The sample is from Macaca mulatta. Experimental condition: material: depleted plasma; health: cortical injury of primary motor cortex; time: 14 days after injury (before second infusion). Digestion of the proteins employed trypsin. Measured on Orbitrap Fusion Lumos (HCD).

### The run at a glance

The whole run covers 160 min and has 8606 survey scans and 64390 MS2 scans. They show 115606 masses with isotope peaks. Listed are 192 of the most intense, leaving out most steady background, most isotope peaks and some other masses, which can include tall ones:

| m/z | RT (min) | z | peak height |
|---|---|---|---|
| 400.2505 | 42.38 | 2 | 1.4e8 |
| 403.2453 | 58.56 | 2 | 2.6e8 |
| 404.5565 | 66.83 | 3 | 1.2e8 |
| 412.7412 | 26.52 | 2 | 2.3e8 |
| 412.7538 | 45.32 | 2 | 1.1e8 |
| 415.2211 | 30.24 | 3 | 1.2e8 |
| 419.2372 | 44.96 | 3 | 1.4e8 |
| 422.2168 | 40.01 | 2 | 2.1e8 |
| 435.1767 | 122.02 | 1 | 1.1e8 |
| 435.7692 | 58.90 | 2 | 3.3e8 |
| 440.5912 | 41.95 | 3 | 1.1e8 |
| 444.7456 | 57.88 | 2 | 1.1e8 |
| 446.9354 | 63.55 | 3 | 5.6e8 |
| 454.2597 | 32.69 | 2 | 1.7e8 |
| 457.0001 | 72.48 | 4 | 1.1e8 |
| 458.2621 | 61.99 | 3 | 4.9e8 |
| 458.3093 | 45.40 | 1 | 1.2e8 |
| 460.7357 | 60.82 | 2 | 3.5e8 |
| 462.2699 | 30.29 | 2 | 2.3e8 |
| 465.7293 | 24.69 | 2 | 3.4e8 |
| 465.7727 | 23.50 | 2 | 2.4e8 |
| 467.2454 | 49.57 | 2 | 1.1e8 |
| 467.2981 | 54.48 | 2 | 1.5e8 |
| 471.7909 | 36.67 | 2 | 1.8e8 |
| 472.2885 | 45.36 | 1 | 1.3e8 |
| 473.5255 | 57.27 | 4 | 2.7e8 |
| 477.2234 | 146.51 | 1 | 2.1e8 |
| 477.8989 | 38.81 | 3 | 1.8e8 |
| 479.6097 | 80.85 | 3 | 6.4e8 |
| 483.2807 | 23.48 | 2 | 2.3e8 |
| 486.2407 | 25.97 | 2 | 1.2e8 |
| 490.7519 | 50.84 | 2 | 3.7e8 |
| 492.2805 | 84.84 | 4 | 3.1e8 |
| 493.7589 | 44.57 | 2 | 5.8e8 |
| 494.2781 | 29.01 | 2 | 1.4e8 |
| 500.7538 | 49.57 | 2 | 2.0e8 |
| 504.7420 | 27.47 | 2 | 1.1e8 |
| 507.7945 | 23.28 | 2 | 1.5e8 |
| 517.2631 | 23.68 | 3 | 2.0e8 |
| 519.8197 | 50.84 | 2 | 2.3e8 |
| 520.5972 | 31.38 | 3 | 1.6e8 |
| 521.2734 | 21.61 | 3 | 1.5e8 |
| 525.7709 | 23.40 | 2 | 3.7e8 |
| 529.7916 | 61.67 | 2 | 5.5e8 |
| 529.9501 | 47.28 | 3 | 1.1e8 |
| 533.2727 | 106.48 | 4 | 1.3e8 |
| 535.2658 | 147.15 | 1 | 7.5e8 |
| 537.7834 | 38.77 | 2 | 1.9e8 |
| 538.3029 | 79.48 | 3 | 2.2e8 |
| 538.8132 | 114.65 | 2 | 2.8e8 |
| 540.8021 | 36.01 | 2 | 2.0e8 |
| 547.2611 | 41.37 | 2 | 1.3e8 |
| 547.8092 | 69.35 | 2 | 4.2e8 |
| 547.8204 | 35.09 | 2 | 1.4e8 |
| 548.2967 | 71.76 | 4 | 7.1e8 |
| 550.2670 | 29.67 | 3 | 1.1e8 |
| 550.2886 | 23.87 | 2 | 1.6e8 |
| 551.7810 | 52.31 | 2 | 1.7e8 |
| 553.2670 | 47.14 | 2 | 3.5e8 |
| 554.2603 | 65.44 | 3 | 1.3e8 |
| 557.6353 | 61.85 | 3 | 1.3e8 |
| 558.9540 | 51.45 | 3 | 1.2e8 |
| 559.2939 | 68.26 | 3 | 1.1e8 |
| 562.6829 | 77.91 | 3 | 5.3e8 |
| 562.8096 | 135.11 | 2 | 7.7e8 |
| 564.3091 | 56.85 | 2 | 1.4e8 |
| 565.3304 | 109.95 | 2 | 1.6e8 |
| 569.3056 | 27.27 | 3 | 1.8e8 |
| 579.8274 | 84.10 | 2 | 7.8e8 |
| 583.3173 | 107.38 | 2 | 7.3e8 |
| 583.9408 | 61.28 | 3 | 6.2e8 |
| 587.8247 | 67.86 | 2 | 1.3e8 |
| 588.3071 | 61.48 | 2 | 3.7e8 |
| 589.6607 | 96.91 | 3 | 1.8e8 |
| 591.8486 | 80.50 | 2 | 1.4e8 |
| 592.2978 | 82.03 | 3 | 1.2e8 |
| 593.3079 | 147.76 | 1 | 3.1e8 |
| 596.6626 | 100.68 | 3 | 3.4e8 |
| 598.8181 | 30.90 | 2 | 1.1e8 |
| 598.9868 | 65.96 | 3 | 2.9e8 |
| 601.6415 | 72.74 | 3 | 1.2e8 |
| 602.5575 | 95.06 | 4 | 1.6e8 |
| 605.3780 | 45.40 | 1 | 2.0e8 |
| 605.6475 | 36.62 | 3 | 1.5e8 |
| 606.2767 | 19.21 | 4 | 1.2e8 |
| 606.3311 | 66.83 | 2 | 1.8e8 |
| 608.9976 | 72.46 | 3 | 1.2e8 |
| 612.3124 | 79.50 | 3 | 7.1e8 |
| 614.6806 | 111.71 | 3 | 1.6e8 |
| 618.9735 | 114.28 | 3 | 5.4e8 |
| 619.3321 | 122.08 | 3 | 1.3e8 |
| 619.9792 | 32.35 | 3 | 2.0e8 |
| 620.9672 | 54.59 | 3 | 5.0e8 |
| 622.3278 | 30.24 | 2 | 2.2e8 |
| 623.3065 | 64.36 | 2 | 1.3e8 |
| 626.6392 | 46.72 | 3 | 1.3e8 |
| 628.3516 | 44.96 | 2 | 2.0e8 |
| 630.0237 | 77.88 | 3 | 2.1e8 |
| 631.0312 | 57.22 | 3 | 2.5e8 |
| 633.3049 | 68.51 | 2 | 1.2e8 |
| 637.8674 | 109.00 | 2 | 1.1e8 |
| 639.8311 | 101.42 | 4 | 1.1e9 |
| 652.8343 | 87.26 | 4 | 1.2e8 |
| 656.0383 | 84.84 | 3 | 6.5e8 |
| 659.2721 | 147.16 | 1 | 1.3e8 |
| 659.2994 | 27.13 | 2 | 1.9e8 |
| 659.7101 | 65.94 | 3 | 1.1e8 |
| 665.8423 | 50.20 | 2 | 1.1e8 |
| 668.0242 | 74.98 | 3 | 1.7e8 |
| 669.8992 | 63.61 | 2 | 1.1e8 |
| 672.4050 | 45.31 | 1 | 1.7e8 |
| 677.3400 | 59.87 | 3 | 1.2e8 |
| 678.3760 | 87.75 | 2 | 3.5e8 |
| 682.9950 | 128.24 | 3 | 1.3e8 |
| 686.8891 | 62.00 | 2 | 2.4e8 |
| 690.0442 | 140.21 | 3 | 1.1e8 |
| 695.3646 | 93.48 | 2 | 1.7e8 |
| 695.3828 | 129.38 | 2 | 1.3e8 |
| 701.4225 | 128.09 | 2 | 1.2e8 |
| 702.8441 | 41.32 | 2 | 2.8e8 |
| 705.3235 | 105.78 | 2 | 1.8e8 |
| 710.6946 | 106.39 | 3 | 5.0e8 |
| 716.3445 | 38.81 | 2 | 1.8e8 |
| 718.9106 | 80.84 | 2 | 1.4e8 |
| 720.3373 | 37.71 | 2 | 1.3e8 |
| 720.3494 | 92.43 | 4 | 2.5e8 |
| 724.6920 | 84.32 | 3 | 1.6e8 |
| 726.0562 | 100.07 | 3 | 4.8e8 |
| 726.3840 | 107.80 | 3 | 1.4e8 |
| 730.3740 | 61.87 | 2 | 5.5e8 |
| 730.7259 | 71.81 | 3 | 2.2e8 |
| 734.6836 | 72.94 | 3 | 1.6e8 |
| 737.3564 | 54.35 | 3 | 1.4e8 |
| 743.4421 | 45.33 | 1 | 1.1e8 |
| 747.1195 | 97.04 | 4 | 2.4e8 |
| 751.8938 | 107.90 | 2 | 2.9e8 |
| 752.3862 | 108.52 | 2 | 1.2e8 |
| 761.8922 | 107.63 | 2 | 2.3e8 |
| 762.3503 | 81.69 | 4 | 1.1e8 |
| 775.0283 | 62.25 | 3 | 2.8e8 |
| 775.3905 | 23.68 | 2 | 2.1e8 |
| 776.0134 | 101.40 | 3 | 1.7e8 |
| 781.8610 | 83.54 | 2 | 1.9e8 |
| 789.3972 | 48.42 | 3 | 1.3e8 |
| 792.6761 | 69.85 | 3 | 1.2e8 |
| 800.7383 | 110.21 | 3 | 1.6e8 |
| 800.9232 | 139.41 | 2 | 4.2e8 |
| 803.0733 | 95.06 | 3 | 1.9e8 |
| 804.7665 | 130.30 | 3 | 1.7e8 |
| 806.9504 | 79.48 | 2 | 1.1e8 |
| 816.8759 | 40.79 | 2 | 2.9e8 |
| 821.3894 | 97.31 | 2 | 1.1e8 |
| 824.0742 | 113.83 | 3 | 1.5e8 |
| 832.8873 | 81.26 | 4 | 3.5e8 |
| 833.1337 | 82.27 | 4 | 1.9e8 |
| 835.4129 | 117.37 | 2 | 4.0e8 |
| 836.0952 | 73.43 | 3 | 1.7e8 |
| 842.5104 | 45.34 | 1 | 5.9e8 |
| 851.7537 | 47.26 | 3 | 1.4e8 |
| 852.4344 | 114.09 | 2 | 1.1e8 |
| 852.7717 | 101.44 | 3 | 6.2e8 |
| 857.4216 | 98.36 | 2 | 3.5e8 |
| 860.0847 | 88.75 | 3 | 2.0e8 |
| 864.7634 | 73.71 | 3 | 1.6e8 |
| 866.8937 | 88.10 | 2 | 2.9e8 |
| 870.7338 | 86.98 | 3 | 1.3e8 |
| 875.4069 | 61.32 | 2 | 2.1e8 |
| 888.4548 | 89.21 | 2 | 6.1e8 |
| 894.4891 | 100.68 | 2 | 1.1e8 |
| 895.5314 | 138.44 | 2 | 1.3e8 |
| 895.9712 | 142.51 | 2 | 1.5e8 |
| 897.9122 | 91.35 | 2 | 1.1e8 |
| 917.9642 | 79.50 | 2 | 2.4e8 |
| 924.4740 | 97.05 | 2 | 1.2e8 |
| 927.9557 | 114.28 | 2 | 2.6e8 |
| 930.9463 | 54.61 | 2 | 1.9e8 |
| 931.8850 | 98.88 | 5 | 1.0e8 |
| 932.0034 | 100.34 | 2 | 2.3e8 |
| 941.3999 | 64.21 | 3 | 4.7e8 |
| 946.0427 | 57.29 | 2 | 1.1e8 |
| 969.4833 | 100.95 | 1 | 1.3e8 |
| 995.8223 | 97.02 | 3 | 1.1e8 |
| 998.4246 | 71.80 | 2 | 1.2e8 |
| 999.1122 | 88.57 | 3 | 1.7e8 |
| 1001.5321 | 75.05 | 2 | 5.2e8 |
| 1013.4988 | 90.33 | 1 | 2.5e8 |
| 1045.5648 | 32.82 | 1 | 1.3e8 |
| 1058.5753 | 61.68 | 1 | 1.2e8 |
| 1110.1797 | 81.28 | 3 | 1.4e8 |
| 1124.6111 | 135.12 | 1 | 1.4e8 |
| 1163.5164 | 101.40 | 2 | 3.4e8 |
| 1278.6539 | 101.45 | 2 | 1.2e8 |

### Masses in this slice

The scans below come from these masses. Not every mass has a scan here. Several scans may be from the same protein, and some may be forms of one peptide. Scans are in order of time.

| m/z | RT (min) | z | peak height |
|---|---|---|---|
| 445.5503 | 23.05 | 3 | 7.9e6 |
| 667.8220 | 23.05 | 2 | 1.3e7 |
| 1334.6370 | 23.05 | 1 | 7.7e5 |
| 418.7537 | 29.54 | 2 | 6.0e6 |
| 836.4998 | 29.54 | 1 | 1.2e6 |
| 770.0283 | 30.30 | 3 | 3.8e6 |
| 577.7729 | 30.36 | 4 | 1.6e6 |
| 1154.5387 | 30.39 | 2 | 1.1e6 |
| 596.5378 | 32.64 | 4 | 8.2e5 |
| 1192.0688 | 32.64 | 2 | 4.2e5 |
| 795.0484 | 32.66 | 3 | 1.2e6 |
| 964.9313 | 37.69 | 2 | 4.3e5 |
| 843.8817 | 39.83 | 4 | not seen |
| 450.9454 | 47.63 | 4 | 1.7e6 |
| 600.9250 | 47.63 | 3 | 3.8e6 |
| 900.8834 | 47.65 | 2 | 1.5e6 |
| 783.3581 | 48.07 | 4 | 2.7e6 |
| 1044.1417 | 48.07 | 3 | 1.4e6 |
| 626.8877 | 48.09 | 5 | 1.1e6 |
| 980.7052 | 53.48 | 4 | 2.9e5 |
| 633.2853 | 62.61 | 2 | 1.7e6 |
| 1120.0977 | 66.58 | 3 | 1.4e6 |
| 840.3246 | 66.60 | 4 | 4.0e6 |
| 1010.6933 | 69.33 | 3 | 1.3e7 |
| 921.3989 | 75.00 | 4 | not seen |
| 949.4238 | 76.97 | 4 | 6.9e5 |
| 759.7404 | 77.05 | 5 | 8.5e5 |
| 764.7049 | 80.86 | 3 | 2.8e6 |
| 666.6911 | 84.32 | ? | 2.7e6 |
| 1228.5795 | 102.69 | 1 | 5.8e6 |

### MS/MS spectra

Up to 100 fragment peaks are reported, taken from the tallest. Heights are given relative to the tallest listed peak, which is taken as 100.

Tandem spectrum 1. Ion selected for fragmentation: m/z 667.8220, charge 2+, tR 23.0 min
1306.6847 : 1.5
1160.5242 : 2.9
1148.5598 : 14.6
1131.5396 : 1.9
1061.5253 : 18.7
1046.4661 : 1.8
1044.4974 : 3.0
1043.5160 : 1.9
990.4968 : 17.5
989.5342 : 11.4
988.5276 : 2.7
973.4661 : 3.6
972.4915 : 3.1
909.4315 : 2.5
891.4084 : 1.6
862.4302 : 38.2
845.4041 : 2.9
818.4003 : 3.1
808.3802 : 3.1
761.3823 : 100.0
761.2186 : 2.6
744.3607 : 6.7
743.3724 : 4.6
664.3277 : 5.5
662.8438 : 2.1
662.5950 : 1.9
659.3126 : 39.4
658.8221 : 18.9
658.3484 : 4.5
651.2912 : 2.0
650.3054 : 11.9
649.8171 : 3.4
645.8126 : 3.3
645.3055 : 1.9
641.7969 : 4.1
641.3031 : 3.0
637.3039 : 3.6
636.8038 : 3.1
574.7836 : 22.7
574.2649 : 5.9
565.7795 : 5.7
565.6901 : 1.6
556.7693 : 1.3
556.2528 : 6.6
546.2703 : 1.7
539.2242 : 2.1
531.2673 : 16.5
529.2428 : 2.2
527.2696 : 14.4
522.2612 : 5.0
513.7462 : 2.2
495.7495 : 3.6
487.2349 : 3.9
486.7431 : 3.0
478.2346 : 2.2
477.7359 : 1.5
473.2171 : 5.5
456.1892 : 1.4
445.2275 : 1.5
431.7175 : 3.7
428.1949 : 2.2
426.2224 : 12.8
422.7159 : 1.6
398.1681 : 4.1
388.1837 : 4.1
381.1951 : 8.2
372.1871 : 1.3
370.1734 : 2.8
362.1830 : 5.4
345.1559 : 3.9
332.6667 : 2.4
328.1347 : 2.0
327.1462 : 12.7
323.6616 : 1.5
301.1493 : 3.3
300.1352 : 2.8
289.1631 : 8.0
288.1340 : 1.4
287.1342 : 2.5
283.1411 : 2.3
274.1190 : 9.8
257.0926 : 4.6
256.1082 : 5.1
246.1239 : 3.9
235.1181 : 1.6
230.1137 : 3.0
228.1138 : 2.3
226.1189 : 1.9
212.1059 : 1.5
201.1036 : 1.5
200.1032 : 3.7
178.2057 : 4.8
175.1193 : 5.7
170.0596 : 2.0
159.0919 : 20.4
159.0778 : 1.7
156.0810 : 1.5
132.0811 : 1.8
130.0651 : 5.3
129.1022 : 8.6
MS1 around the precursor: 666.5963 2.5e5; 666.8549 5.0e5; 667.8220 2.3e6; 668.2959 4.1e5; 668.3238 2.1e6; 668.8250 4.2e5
Top candidate: WSAQTPHTHNR [confident, 99%]
From: Plasminogen (PLG, P12545)
Peak labels: 159.0778 is int(SA), 159.0919 is imm W, 175.1193 is y1, 200.1032 is int(AQ), 230.1137 is int(QT), 235.1181 is int(PH), 246.1239 is a2, 256.1082 is b2-H2O, 274.1190 is b2, 283.1411 is int(AQT-H2O), 287.1342 is int(SAQ), 289.1631 is y2, 301.1493 is int(AQT), 323.6616 is y5-H2O++, 327.1462 is b3-H2O, 332.6667 is y5++, 345.1559 is b3, 372.1871 is y6-H2O++, 381.1951 is y6++, 388.1837 is int(SAQT), 422.7159 is y7-H2O++, 426.2224 is y3, 431.7175 is y7++, 456.1892 is b4-NH3, 473.2171 is b4, 486.7431 is y8-H2O++, 487.2349 is y8-NH3++, 495.7495 is y8++, 522.2612 is y9-H2O++, 527.2696 is y4, 531.2673 is y9++, 546.2703 is a5, 556.2528 is b5-H2O, 565.7795 is y10-H2O++, 574.2649 is b5, 574.7836 is y10++, 658.8221 is p-H2O++, 659.3126 is p-NH3++, 664.3277 is y5, 743.3724 is y6-H2O, 744.3607 is y6-NH3, 761.3823 is y6, 808.3802 is b7, 845.4041 is y7-NH3, 862.4302 is y7, 891.4084 is b8-H2O, 909.4315 is b8, 973.4661 is y8-NH3, 990.4968 is y8, 1043.5160 is y9-H2O, 1044.4974 is y9-NH3, 1061.5253 is y9, 1131.5396 is y10-NH3, 1148.5598 is y10, 1160.5242 is b10

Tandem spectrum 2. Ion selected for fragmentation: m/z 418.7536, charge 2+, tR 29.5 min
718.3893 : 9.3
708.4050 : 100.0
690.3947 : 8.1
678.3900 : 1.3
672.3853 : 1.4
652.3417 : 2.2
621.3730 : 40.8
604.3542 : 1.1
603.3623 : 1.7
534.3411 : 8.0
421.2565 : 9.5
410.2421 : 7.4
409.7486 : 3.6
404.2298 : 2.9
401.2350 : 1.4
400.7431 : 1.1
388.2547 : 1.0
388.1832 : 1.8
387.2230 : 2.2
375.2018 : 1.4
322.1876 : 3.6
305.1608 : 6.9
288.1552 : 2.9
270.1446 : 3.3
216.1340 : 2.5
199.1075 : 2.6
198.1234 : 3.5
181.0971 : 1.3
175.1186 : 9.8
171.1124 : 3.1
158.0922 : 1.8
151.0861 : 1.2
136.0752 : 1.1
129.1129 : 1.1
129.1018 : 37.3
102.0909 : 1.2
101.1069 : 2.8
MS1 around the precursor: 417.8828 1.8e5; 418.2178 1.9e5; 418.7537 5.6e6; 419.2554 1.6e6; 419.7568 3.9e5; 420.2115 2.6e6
Top candidate: KSSIVFR [confident, 99%]
From: Plasminogen (PLG, P12545)
Peak labels: 101.1069 is a1, 129.1129 is imm R, 158.0922 is y1-NH3, 175.1186 is y1, 198.1234 is b2-H2O, 199.1075 is b2-NH3, 216.1340 is b2, 270.1446 is int(SSI-H2O), 288.1552 is int(SSI), 305.1608 is y2-NH3, 322.1876 is y2, 387.2230 is int(SSIV), 404.2298 is y3-NH3, 409.7486 is p-H2O++, 410.2421 is p-NH3++, 421.2565 is y3, 534.3411 is y4, 603.3623 is y5-H2O, 621.3730 is y5, 690.3947 is y6-H2O, 708.4050 is y6

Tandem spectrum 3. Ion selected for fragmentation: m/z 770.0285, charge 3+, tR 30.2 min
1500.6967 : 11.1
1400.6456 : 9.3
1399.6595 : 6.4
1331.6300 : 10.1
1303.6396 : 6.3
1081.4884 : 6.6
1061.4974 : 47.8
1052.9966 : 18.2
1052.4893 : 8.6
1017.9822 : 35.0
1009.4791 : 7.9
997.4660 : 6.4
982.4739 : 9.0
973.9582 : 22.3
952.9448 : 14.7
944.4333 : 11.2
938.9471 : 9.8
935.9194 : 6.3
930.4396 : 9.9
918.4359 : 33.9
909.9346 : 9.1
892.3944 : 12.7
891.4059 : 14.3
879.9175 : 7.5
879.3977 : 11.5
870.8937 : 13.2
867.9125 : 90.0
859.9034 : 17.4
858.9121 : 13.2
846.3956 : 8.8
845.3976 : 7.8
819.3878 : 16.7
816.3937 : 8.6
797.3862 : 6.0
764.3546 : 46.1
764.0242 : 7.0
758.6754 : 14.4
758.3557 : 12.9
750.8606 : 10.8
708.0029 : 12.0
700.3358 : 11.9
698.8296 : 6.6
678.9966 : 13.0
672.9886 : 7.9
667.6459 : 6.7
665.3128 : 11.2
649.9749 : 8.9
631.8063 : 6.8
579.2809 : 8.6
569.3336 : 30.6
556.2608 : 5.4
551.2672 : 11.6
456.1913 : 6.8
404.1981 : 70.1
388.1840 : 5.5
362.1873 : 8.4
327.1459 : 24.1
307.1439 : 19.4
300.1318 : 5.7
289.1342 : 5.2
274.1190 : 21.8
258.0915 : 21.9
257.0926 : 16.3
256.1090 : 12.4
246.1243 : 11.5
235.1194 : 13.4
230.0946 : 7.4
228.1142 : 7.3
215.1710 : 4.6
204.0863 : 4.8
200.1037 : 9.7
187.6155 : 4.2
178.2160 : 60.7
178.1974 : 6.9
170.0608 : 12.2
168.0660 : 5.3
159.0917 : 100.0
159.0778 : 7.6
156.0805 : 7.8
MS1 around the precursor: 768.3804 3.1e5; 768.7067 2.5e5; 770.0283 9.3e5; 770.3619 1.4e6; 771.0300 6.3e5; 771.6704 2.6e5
Compared with scan 1, the neutral mass is about 973.43 Da heavier. Recurring here: scan 1's b2. Shifted by that mass, divided by the ion's charge: that scan's y3 to 1399.6595 (y11 here), y4 to 1500.6967 (y12 here), y5++ to 819.3878 (y13++ here), y6++ to 867.9125 (y14++ here), y7++ to 918.4359 (y15++ here).
Top candidate: WSAQTPHTHNRTPENFPC(cam)K [confident, 99%]
From: Plasminogen (PLG, P12545)
Peak labels: 159.0778 is int(SA), 159.0917 is imm W, 200.1037 is int(AQ), 230.0946 is int(PC(cam)-CO), 235.1194 is int(PH), 246.1243 is a2, 256.1090 is b2-H2O, 258.0915 is int(PC(cam)), 274.1190 is b2, 289.1342 is y2-H2O, 307.1439 is y2, 327.1459 is b3-H2O, 388.1840 is int(SAQT), 404.1981 is y3, 456.1913 is b4-NH3, 551.2672 is y4, 556.2608 is b5-H2O, 631.8063 is y10++, 665.3128 is y5, 678.9966 is y17+++, 700.3358 is y11++, 708.0029 is y18+++, 750.8606 is y12++, 764.0242 is p-H2O+++, 764.3546 is p-NH3+++, 819.3878 is y13++, 858.9121 is y14-H2O++, 867.9125 is y14++, 870.8937 is b15-NH3++, 891.4059 is y7, 892.3944 is b8-NH3, 909.9346 is y15-NH3++, 918.4359 is y15++, 944.4333 is b16-NH3++, 952.9448 is b16++, 973.9582 is y16-NH3++, 982.4739 is y16++, 1009.4791 is y17-NH3++, 1017.9822 is y17++, 1052.4893 is y18-H2O++, 1052.9966 is y18-NH3++, 1061.4974 is y18++, 1081.4884 is b18++, 1399.6595 is y11, 1400.6456 is b12-NH3, 1500.6967 is y12

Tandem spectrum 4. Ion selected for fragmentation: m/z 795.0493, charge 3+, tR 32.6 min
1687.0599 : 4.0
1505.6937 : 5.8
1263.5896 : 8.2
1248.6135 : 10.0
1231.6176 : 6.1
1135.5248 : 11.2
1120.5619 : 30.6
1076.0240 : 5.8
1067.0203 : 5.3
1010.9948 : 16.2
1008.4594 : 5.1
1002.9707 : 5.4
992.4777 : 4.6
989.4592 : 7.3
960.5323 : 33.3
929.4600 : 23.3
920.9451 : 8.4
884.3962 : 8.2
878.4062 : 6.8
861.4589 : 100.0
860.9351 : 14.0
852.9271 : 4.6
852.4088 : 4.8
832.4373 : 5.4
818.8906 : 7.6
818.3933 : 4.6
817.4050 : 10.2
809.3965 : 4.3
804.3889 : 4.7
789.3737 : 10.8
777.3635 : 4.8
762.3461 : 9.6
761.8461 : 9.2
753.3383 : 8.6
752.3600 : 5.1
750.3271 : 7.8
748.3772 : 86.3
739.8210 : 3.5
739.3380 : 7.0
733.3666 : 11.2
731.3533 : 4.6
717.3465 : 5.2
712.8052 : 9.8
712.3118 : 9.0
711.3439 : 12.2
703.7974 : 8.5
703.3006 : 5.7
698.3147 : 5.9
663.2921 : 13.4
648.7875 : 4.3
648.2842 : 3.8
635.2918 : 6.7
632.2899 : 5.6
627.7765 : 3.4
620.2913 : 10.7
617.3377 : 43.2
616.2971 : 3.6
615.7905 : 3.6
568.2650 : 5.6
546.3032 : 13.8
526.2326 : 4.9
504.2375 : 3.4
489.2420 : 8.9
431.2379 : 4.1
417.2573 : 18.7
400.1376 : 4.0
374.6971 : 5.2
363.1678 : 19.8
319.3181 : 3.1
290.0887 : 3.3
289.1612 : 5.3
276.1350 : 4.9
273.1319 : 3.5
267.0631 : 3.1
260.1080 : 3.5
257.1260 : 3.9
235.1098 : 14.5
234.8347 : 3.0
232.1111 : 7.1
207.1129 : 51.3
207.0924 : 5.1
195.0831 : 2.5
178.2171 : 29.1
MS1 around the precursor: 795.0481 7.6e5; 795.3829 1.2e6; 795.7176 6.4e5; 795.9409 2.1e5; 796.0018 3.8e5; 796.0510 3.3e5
Top candidate: SFQYHSKEQQC(cam)VIMAENRK [confident, 99%]
From: Plasminogen (PLG, P12545)
Peak labels: 207.1129 is a2, 232.1111 is int(C(cam)V-CO), 235.1098 is b2, 257.1260 is int(QQ), 260.1080 is int(C(cam)V), 276.1350 is int(FQ), 363.1678 is b3, 374.6971 is y6++, 417.2573 is y3, 431.2379 is y7++, 504.2375 is b8++, 526.2326 is b4, 546.3032 is y4, 568.2650 is b9++, 616.2971 is y10-NH3++, 617.3377 is y5, 632.2899 is b10++, 663.2921 is b5, 703.3006 is b11-H2O++, 703.7974 is b11-NH3++, 712.3118 is b11++, 731.3533 is y6-NH3, 748.3772 is y6, 750.3271 is b6, 753.3383 is b12-NH3++, 761.8461 is b12++, 762.3461 is b12++ isotope, 789.3737 is p-NH3+++, 809.3965 is b13-H2O++, 817.4050 is y13++, 818.3933 is b13++, 818.8906 is b13++ isotope, 852.4088 is y14-NH3++, 860.9351 is y14++, 861.4589 is y7, 878.4062 is b7, 920.9451 is y15-NH3++, 929.4600 is y15++, 960.5323 is y8, 989.4592 is b8-H2O, 1010.9948 is y16++, 1120.5619 is y9, 1135.5248 is b9, 1231.6176 is y10-NH3, 1248.6135 is y10, 1263.5896 is b10, 1505.6937 is y12

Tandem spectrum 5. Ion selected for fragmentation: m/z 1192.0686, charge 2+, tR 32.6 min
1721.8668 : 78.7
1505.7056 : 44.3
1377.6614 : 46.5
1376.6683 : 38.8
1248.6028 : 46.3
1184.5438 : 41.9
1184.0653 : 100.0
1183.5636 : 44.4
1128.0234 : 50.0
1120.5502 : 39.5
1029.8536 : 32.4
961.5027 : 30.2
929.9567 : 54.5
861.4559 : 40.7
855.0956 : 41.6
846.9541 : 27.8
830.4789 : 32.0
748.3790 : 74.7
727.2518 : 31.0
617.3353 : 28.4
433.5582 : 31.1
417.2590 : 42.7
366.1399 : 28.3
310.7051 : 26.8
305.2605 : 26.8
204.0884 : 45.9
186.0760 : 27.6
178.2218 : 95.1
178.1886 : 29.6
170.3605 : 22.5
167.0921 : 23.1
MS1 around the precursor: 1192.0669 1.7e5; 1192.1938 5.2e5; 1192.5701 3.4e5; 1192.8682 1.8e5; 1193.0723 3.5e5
Same neutral mass as scan 4, in a different charge state and at about the same time. The peaks in common include that scan's y3, y5, y6, y7, y9, y10 and y12.
Top candidate: SFQYHSKEQQC(cam)VIMAENRK [probable, 90%]
From: Plasminogen (PLG, P12545)
Peak labels: 417.2590 is y3, 617.3353 is y5, 748.3790 is y6, 861.4559 is y7, 1120.5502 is y9, 1183.5636 is p-NH3++, 1184.0653 is p-NH3++ isotope, 1248.6028 is y10, 1376.6683 is y11, 1377.6614 is y11 isotope, 1505.7056 is y12

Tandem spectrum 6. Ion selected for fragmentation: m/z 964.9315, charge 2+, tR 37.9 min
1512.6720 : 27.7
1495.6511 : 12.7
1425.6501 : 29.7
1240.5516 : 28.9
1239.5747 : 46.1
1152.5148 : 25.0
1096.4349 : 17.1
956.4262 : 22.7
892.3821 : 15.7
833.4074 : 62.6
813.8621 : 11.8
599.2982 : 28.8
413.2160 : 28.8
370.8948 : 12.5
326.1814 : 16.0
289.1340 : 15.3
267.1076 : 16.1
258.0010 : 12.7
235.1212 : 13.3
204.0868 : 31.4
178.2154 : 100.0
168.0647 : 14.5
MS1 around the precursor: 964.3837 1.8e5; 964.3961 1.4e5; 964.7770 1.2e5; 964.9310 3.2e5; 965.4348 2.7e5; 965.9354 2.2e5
Top candidate: KC(cam)QSWSSMTPHWHEK [confident, 99%]
From: Plasminogen (PLG, P12545)
Peak labels: 235.1212 is int(PH), 267.1076 is int(HE), 289.1340 is b2, 413.2160 is y3, 599.2982 is y4, 833.4074 is y6, 892.3821 is y14-NH3++, 956.4262 is p-NH3++, 1096.4349 is b9, 1152.5148 is y9, 1239.5747 is y10, 1425.6501 is y11, 1495.6511 is y12-NH3, 1512.6720 is y12

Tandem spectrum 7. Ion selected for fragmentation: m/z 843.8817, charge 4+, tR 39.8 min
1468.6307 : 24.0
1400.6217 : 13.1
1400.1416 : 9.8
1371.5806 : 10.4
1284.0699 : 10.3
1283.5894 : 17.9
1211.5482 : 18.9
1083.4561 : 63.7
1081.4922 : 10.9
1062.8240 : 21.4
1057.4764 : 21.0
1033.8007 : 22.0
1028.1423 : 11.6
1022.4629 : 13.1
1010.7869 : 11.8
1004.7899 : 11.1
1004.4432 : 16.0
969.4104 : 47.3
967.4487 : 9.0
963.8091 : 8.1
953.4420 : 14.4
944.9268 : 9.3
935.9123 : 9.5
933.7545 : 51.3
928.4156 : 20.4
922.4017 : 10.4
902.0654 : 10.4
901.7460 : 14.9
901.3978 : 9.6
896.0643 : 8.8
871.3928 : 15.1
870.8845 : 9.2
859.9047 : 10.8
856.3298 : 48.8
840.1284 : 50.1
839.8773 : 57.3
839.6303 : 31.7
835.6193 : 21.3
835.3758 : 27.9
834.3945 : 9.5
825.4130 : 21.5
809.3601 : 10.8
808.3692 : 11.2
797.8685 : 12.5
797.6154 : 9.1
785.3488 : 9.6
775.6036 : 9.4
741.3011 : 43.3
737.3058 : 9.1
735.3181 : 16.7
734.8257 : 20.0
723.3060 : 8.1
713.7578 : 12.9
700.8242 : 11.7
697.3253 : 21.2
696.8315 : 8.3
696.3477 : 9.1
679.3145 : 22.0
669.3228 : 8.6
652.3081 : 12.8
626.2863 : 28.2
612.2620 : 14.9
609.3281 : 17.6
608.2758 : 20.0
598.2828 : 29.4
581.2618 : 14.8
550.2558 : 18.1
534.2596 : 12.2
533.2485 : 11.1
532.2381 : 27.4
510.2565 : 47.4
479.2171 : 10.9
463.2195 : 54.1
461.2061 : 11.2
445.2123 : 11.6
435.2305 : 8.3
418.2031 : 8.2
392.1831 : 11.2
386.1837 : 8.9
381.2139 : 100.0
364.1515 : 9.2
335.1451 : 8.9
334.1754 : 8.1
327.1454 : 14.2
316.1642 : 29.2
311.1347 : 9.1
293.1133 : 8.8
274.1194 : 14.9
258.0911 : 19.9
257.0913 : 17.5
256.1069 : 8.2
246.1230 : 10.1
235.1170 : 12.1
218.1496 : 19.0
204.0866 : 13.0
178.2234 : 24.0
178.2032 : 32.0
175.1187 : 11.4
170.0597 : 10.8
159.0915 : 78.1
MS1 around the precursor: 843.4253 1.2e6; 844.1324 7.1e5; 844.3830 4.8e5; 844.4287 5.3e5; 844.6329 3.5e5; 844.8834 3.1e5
Relative to scan 3, the neutral mass is about 1064.43 Da heavier. The peaks in common include scan 3's b2 and b18++. Moved by the same mass, divided by the ion's charge: scan 3's y2 to 1371.5806 (y10 here), y3 to 1468.6307 (y11 here), y14++ to 1400.1416 (y22++ here), y17+++ to 1033.8007 (y25+++ here), y18+++ to 1062.8240 (y26+++ here).
Top candidate: WSAQTPHTHNRTPENFPC(cam)KNLDENYC(cam)R [confident, 99%]
From: Plasminogen (PLG, P12545)
Peak labels: 159.0915 is imm W, 175.1187 is y1, 246.1230 is a2, 256.1069 is b2-H2O, 274.1194 is b2, 327.1454 is b3-H2O, 335.1451 is y2, 386.1837 is int(PC(cam)K), 612.2620 is y4, 700.8242 is b12-NH3++, 734.8257 is y11++, 741.3011 is y5, 775.6036 is y25++++, 808.3692 is b7, 839.6303 is p-NH3++++, 839.8773 is p-NH3++++ isotope, 840.1284 is p-NH3++++ 2nd isotope, 856.3298 is y6, 870.8845 is b15-NH3++, 871.3928 is b15-NH3++ isotope, 901.3978 is y21+++, 933.7545 is y22+++, 967.4487 is y23+++, 969.4104 is y7, 1033.8007 is y25+++, 1062.8240 is y26+++, 1081.4922 is b18++, 1083.4561 is y8, 1211.5482 is y9, 1371.5806 is y10, 1400.1416 is y22++, 1400.6217 is b12-NH3, 1468.6307 is y11

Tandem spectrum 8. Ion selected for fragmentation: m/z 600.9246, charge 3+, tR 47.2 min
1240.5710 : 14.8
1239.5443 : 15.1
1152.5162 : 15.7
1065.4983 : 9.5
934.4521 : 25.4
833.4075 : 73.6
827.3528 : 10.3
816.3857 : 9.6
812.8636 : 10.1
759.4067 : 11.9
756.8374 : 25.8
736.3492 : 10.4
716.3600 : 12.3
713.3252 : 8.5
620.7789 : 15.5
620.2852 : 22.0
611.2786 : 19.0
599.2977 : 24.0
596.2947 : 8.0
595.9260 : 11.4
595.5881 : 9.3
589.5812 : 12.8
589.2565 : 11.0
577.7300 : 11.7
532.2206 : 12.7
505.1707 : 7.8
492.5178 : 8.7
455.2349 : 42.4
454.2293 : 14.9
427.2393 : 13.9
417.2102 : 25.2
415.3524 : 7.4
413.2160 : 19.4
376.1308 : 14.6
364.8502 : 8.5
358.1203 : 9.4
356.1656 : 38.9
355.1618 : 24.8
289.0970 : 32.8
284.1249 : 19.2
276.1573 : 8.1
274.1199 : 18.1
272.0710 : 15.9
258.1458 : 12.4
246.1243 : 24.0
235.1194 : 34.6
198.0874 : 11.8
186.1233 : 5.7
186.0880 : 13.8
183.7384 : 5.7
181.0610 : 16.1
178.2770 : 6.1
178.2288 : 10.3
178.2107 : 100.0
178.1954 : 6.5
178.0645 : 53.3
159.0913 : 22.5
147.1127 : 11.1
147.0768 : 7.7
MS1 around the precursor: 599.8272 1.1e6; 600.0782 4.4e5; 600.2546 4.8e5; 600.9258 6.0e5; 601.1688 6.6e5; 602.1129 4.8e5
Compared with scan 6, this peptide measures about 128.10 Da lighter. The peaks in common include that scan's y3, y4, y6 and y9.
Top candidate: C(cam)QSWSSMTPHWHEK [confident, 99%]
From: Plasminogen (PLG, P12545)
Peak labels: 147.1127 is y1, 159.0913 is imm W, 258.1458 is y2-H2O, 272.0710 is b2-NH3, 276.1573 is y2, 289.0970 is b2, 358.1203 is b3-H2O, 376.1308 is b3, 413.2160 is y3, 417.2102 is y6++, 599.2977 is y4, 611.2786 is y10-H2O++, 620.2852 is y10++, 713.3252 is y11++, 736.3492 is y5, 756.8374 is y12++, 816.3857 is y6-NH3, 833.4075 is y6, 934.4521 is y7, 1065.4983 is y8, 1152.5162 is y9, 1239.5443 is y10

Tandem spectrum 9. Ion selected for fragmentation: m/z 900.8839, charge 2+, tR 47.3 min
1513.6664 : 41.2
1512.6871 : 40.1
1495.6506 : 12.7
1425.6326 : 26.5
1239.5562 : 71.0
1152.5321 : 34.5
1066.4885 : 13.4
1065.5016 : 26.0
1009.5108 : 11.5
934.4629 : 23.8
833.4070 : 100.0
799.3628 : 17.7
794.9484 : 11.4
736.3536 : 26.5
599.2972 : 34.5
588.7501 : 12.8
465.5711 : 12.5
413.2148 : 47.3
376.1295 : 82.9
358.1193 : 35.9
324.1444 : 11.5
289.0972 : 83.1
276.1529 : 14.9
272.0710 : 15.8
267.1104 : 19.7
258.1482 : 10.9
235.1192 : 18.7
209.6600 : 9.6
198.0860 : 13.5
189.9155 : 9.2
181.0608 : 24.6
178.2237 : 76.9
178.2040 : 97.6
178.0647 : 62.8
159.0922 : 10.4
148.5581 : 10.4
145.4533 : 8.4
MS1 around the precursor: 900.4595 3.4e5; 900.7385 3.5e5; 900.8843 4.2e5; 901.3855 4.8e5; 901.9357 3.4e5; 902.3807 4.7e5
Same neutral mass as scan 8, at another charge and at about the same time. Shared peaks include scan 8's y3, y4, y5, y6, y7, y8, y9 and y10.
Top candidate: C(cam)QSWSSMTPHWHEK [confident, 99%]
From: Plasminogen (PLG, P12545)
Peak labels: 159.0922 is imm W, 235.1192 is int(PH), 258.1482 is y2-H2O, 267.1104 is int(HE), 272.0710 is b2-NH3, 276.1529 is y2, 289.0972 is b2, 324.1444 is int(HW), 358.1193 is b3-H2O, 376.1295 is b3, 413.2148 is y3, 599.2972 is y4, 736.3536 is y5, 833.4070 is y6, 934.4629 is y7, 1065.5016 is y8, 1152.5321 is y9, 1239.5562 is y10, 1425.6326 is y11, 1495.6506 is y12-NH3, 1512.6871 is y12

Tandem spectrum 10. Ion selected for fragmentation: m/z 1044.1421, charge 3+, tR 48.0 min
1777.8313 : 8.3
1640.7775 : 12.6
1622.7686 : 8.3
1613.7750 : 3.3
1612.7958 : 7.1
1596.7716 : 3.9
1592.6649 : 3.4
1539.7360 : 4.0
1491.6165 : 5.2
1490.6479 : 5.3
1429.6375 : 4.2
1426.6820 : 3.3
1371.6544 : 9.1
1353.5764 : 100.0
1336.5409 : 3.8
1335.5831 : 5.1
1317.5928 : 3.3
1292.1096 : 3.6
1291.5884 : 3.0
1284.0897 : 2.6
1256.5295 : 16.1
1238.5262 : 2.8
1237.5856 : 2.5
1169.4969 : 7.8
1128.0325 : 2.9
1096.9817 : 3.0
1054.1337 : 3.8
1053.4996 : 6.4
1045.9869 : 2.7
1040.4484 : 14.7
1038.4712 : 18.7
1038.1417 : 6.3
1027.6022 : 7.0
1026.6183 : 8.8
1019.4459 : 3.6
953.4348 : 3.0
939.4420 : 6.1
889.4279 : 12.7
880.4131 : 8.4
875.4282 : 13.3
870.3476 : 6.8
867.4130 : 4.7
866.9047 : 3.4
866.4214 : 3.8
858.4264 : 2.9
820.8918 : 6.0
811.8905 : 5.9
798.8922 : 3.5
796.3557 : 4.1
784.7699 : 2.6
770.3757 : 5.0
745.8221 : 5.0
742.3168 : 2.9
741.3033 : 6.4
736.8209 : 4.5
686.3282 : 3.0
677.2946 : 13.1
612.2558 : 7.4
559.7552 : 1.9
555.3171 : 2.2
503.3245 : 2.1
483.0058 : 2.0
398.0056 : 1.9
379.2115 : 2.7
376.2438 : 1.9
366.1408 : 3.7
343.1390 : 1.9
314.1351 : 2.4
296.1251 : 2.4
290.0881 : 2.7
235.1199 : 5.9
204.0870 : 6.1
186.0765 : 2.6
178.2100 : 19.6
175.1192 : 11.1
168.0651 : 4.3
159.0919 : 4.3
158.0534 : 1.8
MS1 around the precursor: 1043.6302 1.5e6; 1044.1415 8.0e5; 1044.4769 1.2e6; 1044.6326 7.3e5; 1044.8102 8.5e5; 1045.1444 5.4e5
Top candidate: WSSTSPHRPTFSPATHPSEGLEENYC(cam)R [confident, 99%]
From: Plasminogen (PLG, P12545)
Peak labels: 159.0919 is imm W, 175.1192 is y1, 235.1199 is int(PH), 296.1251 is int(PSE-H2O), 314.1351 is int(PSE), 343.1390 is b3-H2O, 612.2558 is y4, 677.2946 is y11++, 686.3282 is b12++, 736.8209 is y12-H2O++, 741.3033 is y5, 745.8221 is y12++, 770.3757 is b14++, 796.3557 is y13++, 811.8905 is b15-H2O++, 820.8918 is b15++, 870.3476 is y6, 880.4131 is b16-H2O++, 889.4279 is b16++, 939.4420 is b8, 1038.1417 is p-H2O+++, 1038.4712 is p-NH3+++, 1040.4484 is y8, 1045.9869 is b19++, 1169.4969 is y9, 1238.5262 is y10-H2O, 1256.5295 is y10, 1291.5884 is y22++, 1335.5831 is y11-H2O, 1336.5409 is y11-NH3, 1353.5764 is y11, 1371.6544 is b12, 1490.6479 is y12, 1539.7360 is b14, 1612.7958 is a15, 1622.7686 is b15-H2O, 1640.7775 is b15, 1777.8313 is b16

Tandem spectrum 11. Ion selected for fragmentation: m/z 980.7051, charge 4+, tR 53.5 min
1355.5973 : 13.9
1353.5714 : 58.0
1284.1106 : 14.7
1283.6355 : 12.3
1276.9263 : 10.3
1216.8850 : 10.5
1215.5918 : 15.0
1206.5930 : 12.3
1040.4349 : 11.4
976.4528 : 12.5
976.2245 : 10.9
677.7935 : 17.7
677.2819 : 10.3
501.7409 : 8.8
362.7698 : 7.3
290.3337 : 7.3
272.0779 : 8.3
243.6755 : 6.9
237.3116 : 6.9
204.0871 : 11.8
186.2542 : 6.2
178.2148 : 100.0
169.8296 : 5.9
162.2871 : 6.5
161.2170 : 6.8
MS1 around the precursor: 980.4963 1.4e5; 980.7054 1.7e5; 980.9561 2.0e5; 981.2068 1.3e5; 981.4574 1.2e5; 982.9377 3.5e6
Top candidate: TGITC(cam)QKWSSTSPHRPTFSPATHPSEGLEENYC(cam)R at M+1 [possible, 60%] or another sequence or form [possible, 40%]
From: Plasminogen (PLG, P12545), if the peptide is right
Peak labels: 677.2819 is y11++, 1040.4349 is y8, 1206.5930 is b22-NH3++, 1283.6355 is b23++, 1353.5714 is y11

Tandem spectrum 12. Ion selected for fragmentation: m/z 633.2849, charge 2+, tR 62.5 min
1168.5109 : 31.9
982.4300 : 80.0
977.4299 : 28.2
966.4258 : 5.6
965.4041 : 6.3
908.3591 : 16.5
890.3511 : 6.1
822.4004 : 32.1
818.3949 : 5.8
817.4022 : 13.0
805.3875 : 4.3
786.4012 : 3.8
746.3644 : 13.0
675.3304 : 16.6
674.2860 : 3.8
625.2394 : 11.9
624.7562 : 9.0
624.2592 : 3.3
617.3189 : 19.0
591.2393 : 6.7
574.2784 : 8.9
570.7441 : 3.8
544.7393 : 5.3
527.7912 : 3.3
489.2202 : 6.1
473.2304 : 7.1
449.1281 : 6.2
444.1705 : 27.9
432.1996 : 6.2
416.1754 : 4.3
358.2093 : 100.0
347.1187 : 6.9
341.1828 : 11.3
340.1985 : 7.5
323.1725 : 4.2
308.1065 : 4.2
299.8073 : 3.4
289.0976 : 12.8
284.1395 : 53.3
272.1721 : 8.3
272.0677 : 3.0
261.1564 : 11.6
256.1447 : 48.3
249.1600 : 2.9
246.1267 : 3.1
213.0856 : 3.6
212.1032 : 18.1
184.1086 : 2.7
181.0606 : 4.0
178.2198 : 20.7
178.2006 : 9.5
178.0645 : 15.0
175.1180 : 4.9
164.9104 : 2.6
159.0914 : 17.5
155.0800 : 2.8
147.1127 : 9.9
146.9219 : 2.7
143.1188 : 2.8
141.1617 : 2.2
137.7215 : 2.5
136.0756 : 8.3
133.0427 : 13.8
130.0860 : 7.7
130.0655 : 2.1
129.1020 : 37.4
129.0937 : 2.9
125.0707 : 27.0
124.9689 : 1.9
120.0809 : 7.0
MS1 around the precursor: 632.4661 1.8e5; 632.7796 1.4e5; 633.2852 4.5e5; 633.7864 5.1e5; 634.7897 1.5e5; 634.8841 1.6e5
Top candidate: PWC(cam)FTTDPNK [confident, 99%]
From: Plasminogen (PLG, P12545)
Peak labels: 120.0809 is imm F, 129.1020 is y1-H2O, 130.0860 is y1-NH3, 133.0427 is imm C(cam), 147.1127 is y1, 159.0914 is imm W, 184.1086 is int(PN-CO), 212.1032 is int(PN), 213.0856 is int(DP), 256.1447 is a2, 261.1564 is y2, 284.1395 is b2, 308.1065 is int(C(cam)F), 340.1985 is y3-H2O, 341.1828 is y3-NH3, 347.1187 is int(WC(cam)), 358.2093 is y3, 416.1754 is a3, 444.1705 is b3, 574.2784 is y5, 591.2393 is b4, 675.3304 is y6, 822.4004 is y7, 890.3511 is b7-H2O, 908.3591 is b7, 965.4041 is y8-NH3, 982.4300 is y8, 1168.5109 is y9

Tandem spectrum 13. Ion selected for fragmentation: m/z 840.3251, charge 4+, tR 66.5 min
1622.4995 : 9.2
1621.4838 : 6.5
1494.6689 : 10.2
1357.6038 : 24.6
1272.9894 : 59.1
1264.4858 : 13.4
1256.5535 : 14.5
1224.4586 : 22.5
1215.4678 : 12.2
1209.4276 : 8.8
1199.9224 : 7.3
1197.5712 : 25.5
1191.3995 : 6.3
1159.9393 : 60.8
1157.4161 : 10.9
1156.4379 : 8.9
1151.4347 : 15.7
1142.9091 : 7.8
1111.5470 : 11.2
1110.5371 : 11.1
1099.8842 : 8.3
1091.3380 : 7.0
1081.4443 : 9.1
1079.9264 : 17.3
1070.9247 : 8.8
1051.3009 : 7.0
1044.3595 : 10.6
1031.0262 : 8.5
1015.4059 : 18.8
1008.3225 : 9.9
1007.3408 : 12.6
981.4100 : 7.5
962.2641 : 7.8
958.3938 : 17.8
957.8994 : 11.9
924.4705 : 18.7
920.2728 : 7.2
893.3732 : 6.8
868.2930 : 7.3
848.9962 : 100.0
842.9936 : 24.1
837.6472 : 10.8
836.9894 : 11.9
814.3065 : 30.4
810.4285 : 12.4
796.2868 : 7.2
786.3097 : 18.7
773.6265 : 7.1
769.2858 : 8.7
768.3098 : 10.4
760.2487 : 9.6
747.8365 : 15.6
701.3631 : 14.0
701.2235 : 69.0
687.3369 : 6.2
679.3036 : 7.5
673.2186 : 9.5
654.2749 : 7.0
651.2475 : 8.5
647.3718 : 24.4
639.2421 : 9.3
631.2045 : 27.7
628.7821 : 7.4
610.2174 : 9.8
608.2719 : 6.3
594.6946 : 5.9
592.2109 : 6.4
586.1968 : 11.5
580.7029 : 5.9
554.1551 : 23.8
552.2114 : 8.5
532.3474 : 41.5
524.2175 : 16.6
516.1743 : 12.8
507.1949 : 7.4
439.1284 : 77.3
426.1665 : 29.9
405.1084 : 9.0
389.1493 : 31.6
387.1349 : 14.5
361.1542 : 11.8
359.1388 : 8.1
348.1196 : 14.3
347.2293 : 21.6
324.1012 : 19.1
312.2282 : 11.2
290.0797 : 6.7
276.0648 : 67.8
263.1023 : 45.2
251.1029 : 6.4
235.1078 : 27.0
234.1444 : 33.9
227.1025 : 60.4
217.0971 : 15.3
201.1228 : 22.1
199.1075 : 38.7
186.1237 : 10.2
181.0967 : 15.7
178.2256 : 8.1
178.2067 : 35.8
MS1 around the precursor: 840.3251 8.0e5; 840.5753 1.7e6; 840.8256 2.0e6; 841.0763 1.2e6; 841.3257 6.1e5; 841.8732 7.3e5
Top candidate: FDYC(cam)DIPEC(cam)EDEC(cam)MHC(cam)SGENYDGKISK [confident, 99%]
From: Plasminogen (PLG, P12545)
Peak labels: 186.1237 is int(GK), 199.1075 is int(PE-CO), 201.1228 is int(IS), 227.1025 is int(PE), 234.1444 is y2, 235.1078 is a2, 263.1023 is b2, 276.0648 is int(C(cam)D), 290.0797 is int(EC(cam)), 324.1012 is int(YC(cam)), 347.2293 is y3, 387.1349 is int(PEC(cam)), 389.1493 is int(C(cam)DI), 405.1084 is int(C(cam)ED), 426.1665 is b3, 439.1284 is int(DYC(cam)), 516.1743 is int(PEC(cam)E), 532.3474 is y5, 552.2114 is int(YC(cam)DI), 554.1551 is int(DYC(cam)D), 586.1968 is b4, 631.2045 is int(PEC(cam)ED), 647.3718 is y6, 679.3036 is y12++, 701.2235 is b5, 747.8365 is y13++, 760.2487 is int(PEC(cam)EDE), 773.6265 is y19+++, 786.3097 is a6, 796.2868 is b6-H2O, 810.4285 is y7, 814.3065 is b6, 848.9962 is y21+++, 893.3732 is y15++, 924.4705 is y8, 957.8994 is y16++, 958.3938 is y16++ isotope, 1015.4059 is y17++, 1070.9247 is y18-H2O++, 1079.9264 is y18++, 1110.5371 is y10, 1111.5470 is y10 isotope, 1151.4347 is y19-NH3++, 1159.9393 is y19++, 1197.5712 is y11, 1215.4678 is y20-H2O++, 1224.4586 is y20++, 1264.4858 is y21-NH3++, 1272.9894 is y21++, 1357.6038 is y12, 1494.6689 is y13

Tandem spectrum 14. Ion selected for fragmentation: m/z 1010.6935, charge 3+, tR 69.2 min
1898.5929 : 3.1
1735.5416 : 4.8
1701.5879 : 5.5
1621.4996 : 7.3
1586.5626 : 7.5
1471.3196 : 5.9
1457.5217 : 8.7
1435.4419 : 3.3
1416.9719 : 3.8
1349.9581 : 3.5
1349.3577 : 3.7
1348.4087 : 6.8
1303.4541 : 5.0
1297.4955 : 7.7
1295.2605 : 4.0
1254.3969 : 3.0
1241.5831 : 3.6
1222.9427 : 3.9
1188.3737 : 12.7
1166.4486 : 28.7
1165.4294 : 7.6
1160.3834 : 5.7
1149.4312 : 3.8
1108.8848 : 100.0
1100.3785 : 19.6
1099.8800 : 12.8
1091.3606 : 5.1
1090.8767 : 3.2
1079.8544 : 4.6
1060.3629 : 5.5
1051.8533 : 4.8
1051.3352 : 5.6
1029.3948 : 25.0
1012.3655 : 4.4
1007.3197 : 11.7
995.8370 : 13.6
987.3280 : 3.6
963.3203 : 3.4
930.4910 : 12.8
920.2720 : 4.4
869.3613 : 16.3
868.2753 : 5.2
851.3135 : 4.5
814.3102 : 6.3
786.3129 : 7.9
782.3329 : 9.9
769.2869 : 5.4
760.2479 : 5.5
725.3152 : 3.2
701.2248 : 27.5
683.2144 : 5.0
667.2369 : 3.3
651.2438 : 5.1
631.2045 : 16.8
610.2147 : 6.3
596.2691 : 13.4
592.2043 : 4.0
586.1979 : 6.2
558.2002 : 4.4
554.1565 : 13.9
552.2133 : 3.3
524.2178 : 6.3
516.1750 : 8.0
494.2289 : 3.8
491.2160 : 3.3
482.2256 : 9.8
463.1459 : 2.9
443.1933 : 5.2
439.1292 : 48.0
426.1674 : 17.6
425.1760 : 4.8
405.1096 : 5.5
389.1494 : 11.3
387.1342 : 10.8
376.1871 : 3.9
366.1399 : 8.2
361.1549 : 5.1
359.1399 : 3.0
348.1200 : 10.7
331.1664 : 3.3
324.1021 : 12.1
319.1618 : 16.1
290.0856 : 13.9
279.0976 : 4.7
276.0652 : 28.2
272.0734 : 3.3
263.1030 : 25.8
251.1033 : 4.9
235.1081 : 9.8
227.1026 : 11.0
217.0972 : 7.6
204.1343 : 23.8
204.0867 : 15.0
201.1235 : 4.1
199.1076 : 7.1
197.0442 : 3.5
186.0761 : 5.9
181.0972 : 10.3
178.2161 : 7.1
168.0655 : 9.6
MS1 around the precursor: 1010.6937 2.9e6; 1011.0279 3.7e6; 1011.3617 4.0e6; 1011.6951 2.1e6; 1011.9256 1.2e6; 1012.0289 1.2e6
Relative to scan 13, the neutral mass is about 328.21 Da lighter. The peaks in common include that scan's b2, b3, b4, b5 and b6. Moved by the same mass: scan 13's y5 to 204.1343 (y2 here), y6 to 319.1618 (y3 here), y7 to 482.2256 (y4 here), y8 to 596.2691 (y5 here), y10 to 782.3329 (y7 here).
Top candidate: FDYC(cam)DIPEC(cam)EDEC(cam)MHC(cam)SGENYDGK [confident, 99%]
From: Plasminogen (PLG, P12545)
Peak labels: 199.1076 is int(PE-CO), 204.1343 is y2, 227.1026 is int(PE), 235.1081 is a2, 251.1033 is int(DY-CO), 263.1030 is b2, 276.0652 is int(C(cam)D), 279.0976 is int(DY), 319.1618 is y3, 324.1021 is int(YC(cam)), 387.1342 is int(PEC(cam)), 389.1494 is int(C(cam)DI), 405.1096 is int(C(cam)ED), 426.1674 is b3, 439.1292 is int(DYC(cam)), 482.2256 is y4, 516.1750 is int(PEC(cam)E), 552.2133 is int(YC(cam)DI), 554.1565 is int(DYC(cam)D), 558.2002 is a4, 586.1979 is b4, 596.2691 is y5, 631.2045 is int(PEC(cam)ED), 683.2144 is b5-H2O, 701.2248 is b5, 725.3152 is y6, 760.2479 is int(PEC(cam)EDE), 782.3329 is y7, 786.3129 is a6, 814.3102 is b6, 869.3613 is y8, 987.3280 is y16-NH3++, 995.8370 is y16++, 1012.3655 is y9-NH3, 1029.3948 is y9, 1051.8533 is y17-NH3++, 1060.3629 is y17++, 1099.8800 is y18-H2O++, 1100.3785 is y18-NH3++, 1108.8848 is y18++, 1149.4312 is y10-NH3, 1165.4294 is y19++, 1166.4486 is y10, 1222.9427 is y20++, 1297.4955 is y11, 1457.5217 is y12, 1586.5626 is y13, 1701.5879 is y14

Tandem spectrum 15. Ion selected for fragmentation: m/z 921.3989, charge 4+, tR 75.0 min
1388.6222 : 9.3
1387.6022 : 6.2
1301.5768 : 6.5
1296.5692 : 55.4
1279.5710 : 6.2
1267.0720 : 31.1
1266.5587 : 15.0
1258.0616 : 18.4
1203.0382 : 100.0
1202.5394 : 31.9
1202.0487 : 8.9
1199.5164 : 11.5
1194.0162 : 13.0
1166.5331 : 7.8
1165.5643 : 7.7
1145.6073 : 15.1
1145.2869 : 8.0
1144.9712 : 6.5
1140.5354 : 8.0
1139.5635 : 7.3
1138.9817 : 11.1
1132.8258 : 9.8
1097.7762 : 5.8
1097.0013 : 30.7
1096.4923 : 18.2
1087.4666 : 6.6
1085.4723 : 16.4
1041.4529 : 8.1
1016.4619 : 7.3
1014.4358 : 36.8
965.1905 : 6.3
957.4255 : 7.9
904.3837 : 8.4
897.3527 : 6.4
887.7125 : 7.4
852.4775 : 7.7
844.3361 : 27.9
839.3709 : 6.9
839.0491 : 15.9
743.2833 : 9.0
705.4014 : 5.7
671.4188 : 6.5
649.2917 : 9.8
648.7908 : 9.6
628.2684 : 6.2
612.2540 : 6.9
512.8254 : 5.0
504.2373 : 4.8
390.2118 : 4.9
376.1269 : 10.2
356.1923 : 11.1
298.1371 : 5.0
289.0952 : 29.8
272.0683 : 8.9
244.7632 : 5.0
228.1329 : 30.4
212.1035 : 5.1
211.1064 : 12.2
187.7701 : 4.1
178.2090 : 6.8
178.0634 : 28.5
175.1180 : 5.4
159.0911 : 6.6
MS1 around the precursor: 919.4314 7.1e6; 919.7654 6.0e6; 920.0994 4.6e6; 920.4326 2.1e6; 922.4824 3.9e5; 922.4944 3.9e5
Top candidate: C(cam)QSWSSM(ox)TPHWHEKTPENFPNAGLTMNYC(cam)R [probable, 90%]
From: Plasminogen (PLG, P12545)
Peak labels: 159.0911 is imm W, 175.1180 is y1, 272.0683 is b2-NH3, 289.0952 is b2, 356.1923 is int(NAGL), 376.1269 is b3, 612.2540 is y4, 648.7908 is y11++, 649.2917 is y11++ isotope, 743.2833 is y5, 844.3361 is y6, 957.4255 is y7, 1014.4358 is y8, 1085.4723 is y9, 1194.0162 is b19++, 1199.5164 is y10, 1279.5710 is y11-NH3, 1296.5692 is y11, 1301.5768 is y21++

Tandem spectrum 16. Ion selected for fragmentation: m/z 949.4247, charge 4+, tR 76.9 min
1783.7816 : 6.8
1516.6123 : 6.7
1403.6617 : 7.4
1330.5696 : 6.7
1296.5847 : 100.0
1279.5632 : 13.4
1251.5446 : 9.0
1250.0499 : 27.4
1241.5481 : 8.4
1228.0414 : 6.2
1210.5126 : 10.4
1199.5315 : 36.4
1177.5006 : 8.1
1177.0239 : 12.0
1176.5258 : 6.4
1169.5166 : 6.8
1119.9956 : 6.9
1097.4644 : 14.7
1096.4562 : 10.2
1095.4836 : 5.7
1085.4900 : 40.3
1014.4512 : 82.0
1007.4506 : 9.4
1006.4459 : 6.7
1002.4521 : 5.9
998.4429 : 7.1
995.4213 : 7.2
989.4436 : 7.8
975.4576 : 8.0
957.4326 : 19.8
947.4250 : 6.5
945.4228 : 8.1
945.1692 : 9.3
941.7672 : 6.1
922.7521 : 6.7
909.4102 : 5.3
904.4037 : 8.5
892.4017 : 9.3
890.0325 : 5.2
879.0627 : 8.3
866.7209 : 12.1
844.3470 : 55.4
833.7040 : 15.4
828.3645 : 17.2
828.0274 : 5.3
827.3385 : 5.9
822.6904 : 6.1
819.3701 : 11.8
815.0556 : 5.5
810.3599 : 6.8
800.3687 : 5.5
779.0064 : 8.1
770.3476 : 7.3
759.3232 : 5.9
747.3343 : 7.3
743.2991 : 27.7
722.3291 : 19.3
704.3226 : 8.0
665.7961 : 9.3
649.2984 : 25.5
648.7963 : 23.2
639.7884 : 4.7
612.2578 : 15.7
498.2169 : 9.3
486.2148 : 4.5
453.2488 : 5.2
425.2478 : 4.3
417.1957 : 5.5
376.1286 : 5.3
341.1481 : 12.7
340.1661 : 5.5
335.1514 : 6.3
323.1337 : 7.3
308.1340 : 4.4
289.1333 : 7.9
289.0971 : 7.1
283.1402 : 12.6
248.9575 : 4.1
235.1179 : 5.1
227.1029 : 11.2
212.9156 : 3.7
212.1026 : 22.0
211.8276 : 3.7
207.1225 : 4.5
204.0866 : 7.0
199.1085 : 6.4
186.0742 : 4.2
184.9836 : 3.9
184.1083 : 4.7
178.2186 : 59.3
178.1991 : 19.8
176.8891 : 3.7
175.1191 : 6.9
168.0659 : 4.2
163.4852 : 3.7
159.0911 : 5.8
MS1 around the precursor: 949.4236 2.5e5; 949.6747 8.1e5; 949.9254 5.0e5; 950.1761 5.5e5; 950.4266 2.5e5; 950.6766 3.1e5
Compared with scan 15, the neutral mass is about 112.10 Da heavier. Recurring here: scan 15's y5, y6, y7, y8, y9, y10, y11 and y11++. Shifted by that mass, divided by the ion's charge: that scan's b19++ to 1250.0499 (b20++ here).
Top candidate: KC(cam)QSWSSMTPHWHEKTPENFPNAGLTMNYC(cam)R [confident, 99%]
From: Plasminogen (PLG, P12545)
Peak labels: 159.0911 is imm W, 175.1191 is y1, 184.1083 is int(PN-CO), 199.1085 is int(TP), 207.1225 is int(PH-CO), 212.1026 is int(PN), 227.1029 is int(PE), 235.1179 is int(PH), 283.1402 is int(PNA), 289.0971 is int(C(cam)Q), 289.1333 is b2, 323.1337 is int(PEN-H2O), 335.1514 is y2, 341.1481 is int(PEN), 376.1286 is int(C(cam)QS), 417.1957 is b3, 453.2488 is int(PNAGL), 486.2148 is b4-H2O, 498.2169 is y3, 612.2578 is y4, 639.7884 is y11-H2O++, 648.7963 is y11++, 649.2984 is y11++ isotope, 665.7961 is b11++, 722.3291 is y12++, 743.2991 is y5, 759.3232 is b6-H2O, 770.3476 is y13-H2O++, 833.7040 is b20+++, 844.3470 is y6, 892.4017 is y15++, 945.1692 is p-NH3++++, 945.4228 is p-NH3++++ isotope, 947.4250 is b15-NH3++, 957.4326 is y7, 995.4213 is b8, 1006.4459 is b16++, 1014.4512 is y8, 1085.4900 is y9, 1096.4562 is b9, 1169.5166 is y29+++, 1176.5258 is b19++, 1177.0239 is b19++ isotope, 1199.5315 is y10, 1241.5481 is b20-NH3++, 1250.0499 is b20++, 1279.5632 is y11-NH3, 1296.5847 is y11, 1330.5696 is b11, 1783.7816 is y15

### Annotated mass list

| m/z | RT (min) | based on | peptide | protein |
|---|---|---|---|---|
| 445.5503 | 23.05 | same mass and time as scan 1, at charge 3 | WSAQTPHTHNR | PLG |
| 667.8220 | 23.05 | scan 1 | WSAQTPHTHNR | PLG |
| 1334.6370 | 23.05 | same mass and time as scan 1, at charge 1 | WSAQTPHTHNR | PLG |
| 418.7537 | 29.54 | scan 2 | KSSIVFR | PLG |
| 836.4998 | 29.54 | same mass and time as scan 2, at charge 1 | KSSIVFR | PLG |
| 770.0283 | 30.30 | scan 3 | WSAQTPHTHNRTPENFPC(cam)K | PLG |
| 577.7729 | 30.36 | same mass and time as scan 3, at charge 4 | WSAQTPHTHNRTPENFPC(cam)K | PLG |
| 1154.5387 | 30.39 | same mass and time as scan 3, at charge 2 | WSAQTPHTHNRTPENFPC(cam)K | PLG |
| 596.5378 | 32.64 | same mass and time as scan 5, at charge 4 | SFQYHSKEQQC(cam)VIMAENRK | PLG |
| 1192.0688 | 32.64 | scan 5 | SFQYHSKEQQC(cam)VIMAENRK | PLG |
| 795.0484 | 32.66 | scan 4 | SFQYHSKEQQC(cam)VIMAENRK | PLG |
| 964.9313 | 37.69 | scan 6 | KC(cam)QSWSSMTPHWHEK | PLG |
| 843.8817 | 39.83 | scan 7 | WSAQTPHTHNRTPENFPC(cam)KNLDENYC(cam)R | PLG |
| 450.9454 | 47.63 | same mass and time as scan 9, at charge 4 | C(cam)QSWSSMTPHWHEK | PLG |
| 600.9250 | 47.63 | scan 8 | C(cam)QSWSSMTPHWHEK | PLG |
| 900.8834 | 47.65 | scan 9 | C(cam)QSWSSMTPHWHEK | PLG |
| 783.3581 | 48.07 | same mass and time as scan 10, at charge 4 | WSSTSPHRPTFSPATHPSEGLEENYC(cam)R | PLG |
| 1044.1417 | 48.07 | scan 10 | WSSTSPHRPTFSPATHPSEGLEENYC(cam)R | PLG |
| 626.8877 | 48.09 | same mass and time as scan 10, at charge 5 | WSSTSPHRPTFSPATHPSEGLEENYC(cam)R | PLG |
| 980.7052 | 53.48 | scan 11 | TGITC(cam)QKWSSTSPHRPTFSPATHPSEGLEENYC(cam)R at M+1 (uncertain) | PLG, if the peptide is right |
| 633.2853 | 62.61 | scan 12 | PWC(cam)FTTDPNK | PLG |
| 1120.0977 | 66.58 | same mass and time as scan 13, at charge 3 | FDYC(cam)DIPEC(cam)EDEC(cam)MHC(cam)SGENYDGKISK | PLG |
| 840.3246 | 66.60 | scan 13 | FDYC(cam)DIPEC(cam)EDEC(cam)MHC(cam)SGENYDGKISK | PLG |
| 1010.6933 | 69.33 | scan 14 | FDYC(cam)DIPEC(cam)EDEC(cam)MHC(cam)SGENYDGK | PLG |
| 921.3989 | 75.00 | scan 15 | C(cam)QSWSSM(ox)TPHWHEKTPENFPNAGLTMNYC(cam)R | PLG |
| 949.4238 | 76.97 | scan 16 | KC(cam)QSWSSMTPHWHEKTPENFPNAGLTMNYC(cam)R | PLG |
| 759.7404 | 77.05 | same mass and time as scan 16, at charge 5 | KC(cam)QSWSSMTPHWHEKTPENFPNAGLTMNYC(cam)R | PLG |
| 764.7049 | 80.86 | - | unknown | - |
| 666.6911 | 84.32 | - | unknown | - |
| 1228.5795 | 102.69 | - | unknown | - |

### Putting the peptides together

- Scans 1, 2, 3, 4, 5, 6, 7, 8, 9, 10, 12, 13, 14, 15 and 16: 13 peptides of Plasminogen (PLG, P12545). These scans cover residues 63-87, 127-153, 173-199, 243-252, 299-325 and 397-427 of its 810 residues. Scan 11 may belong here too.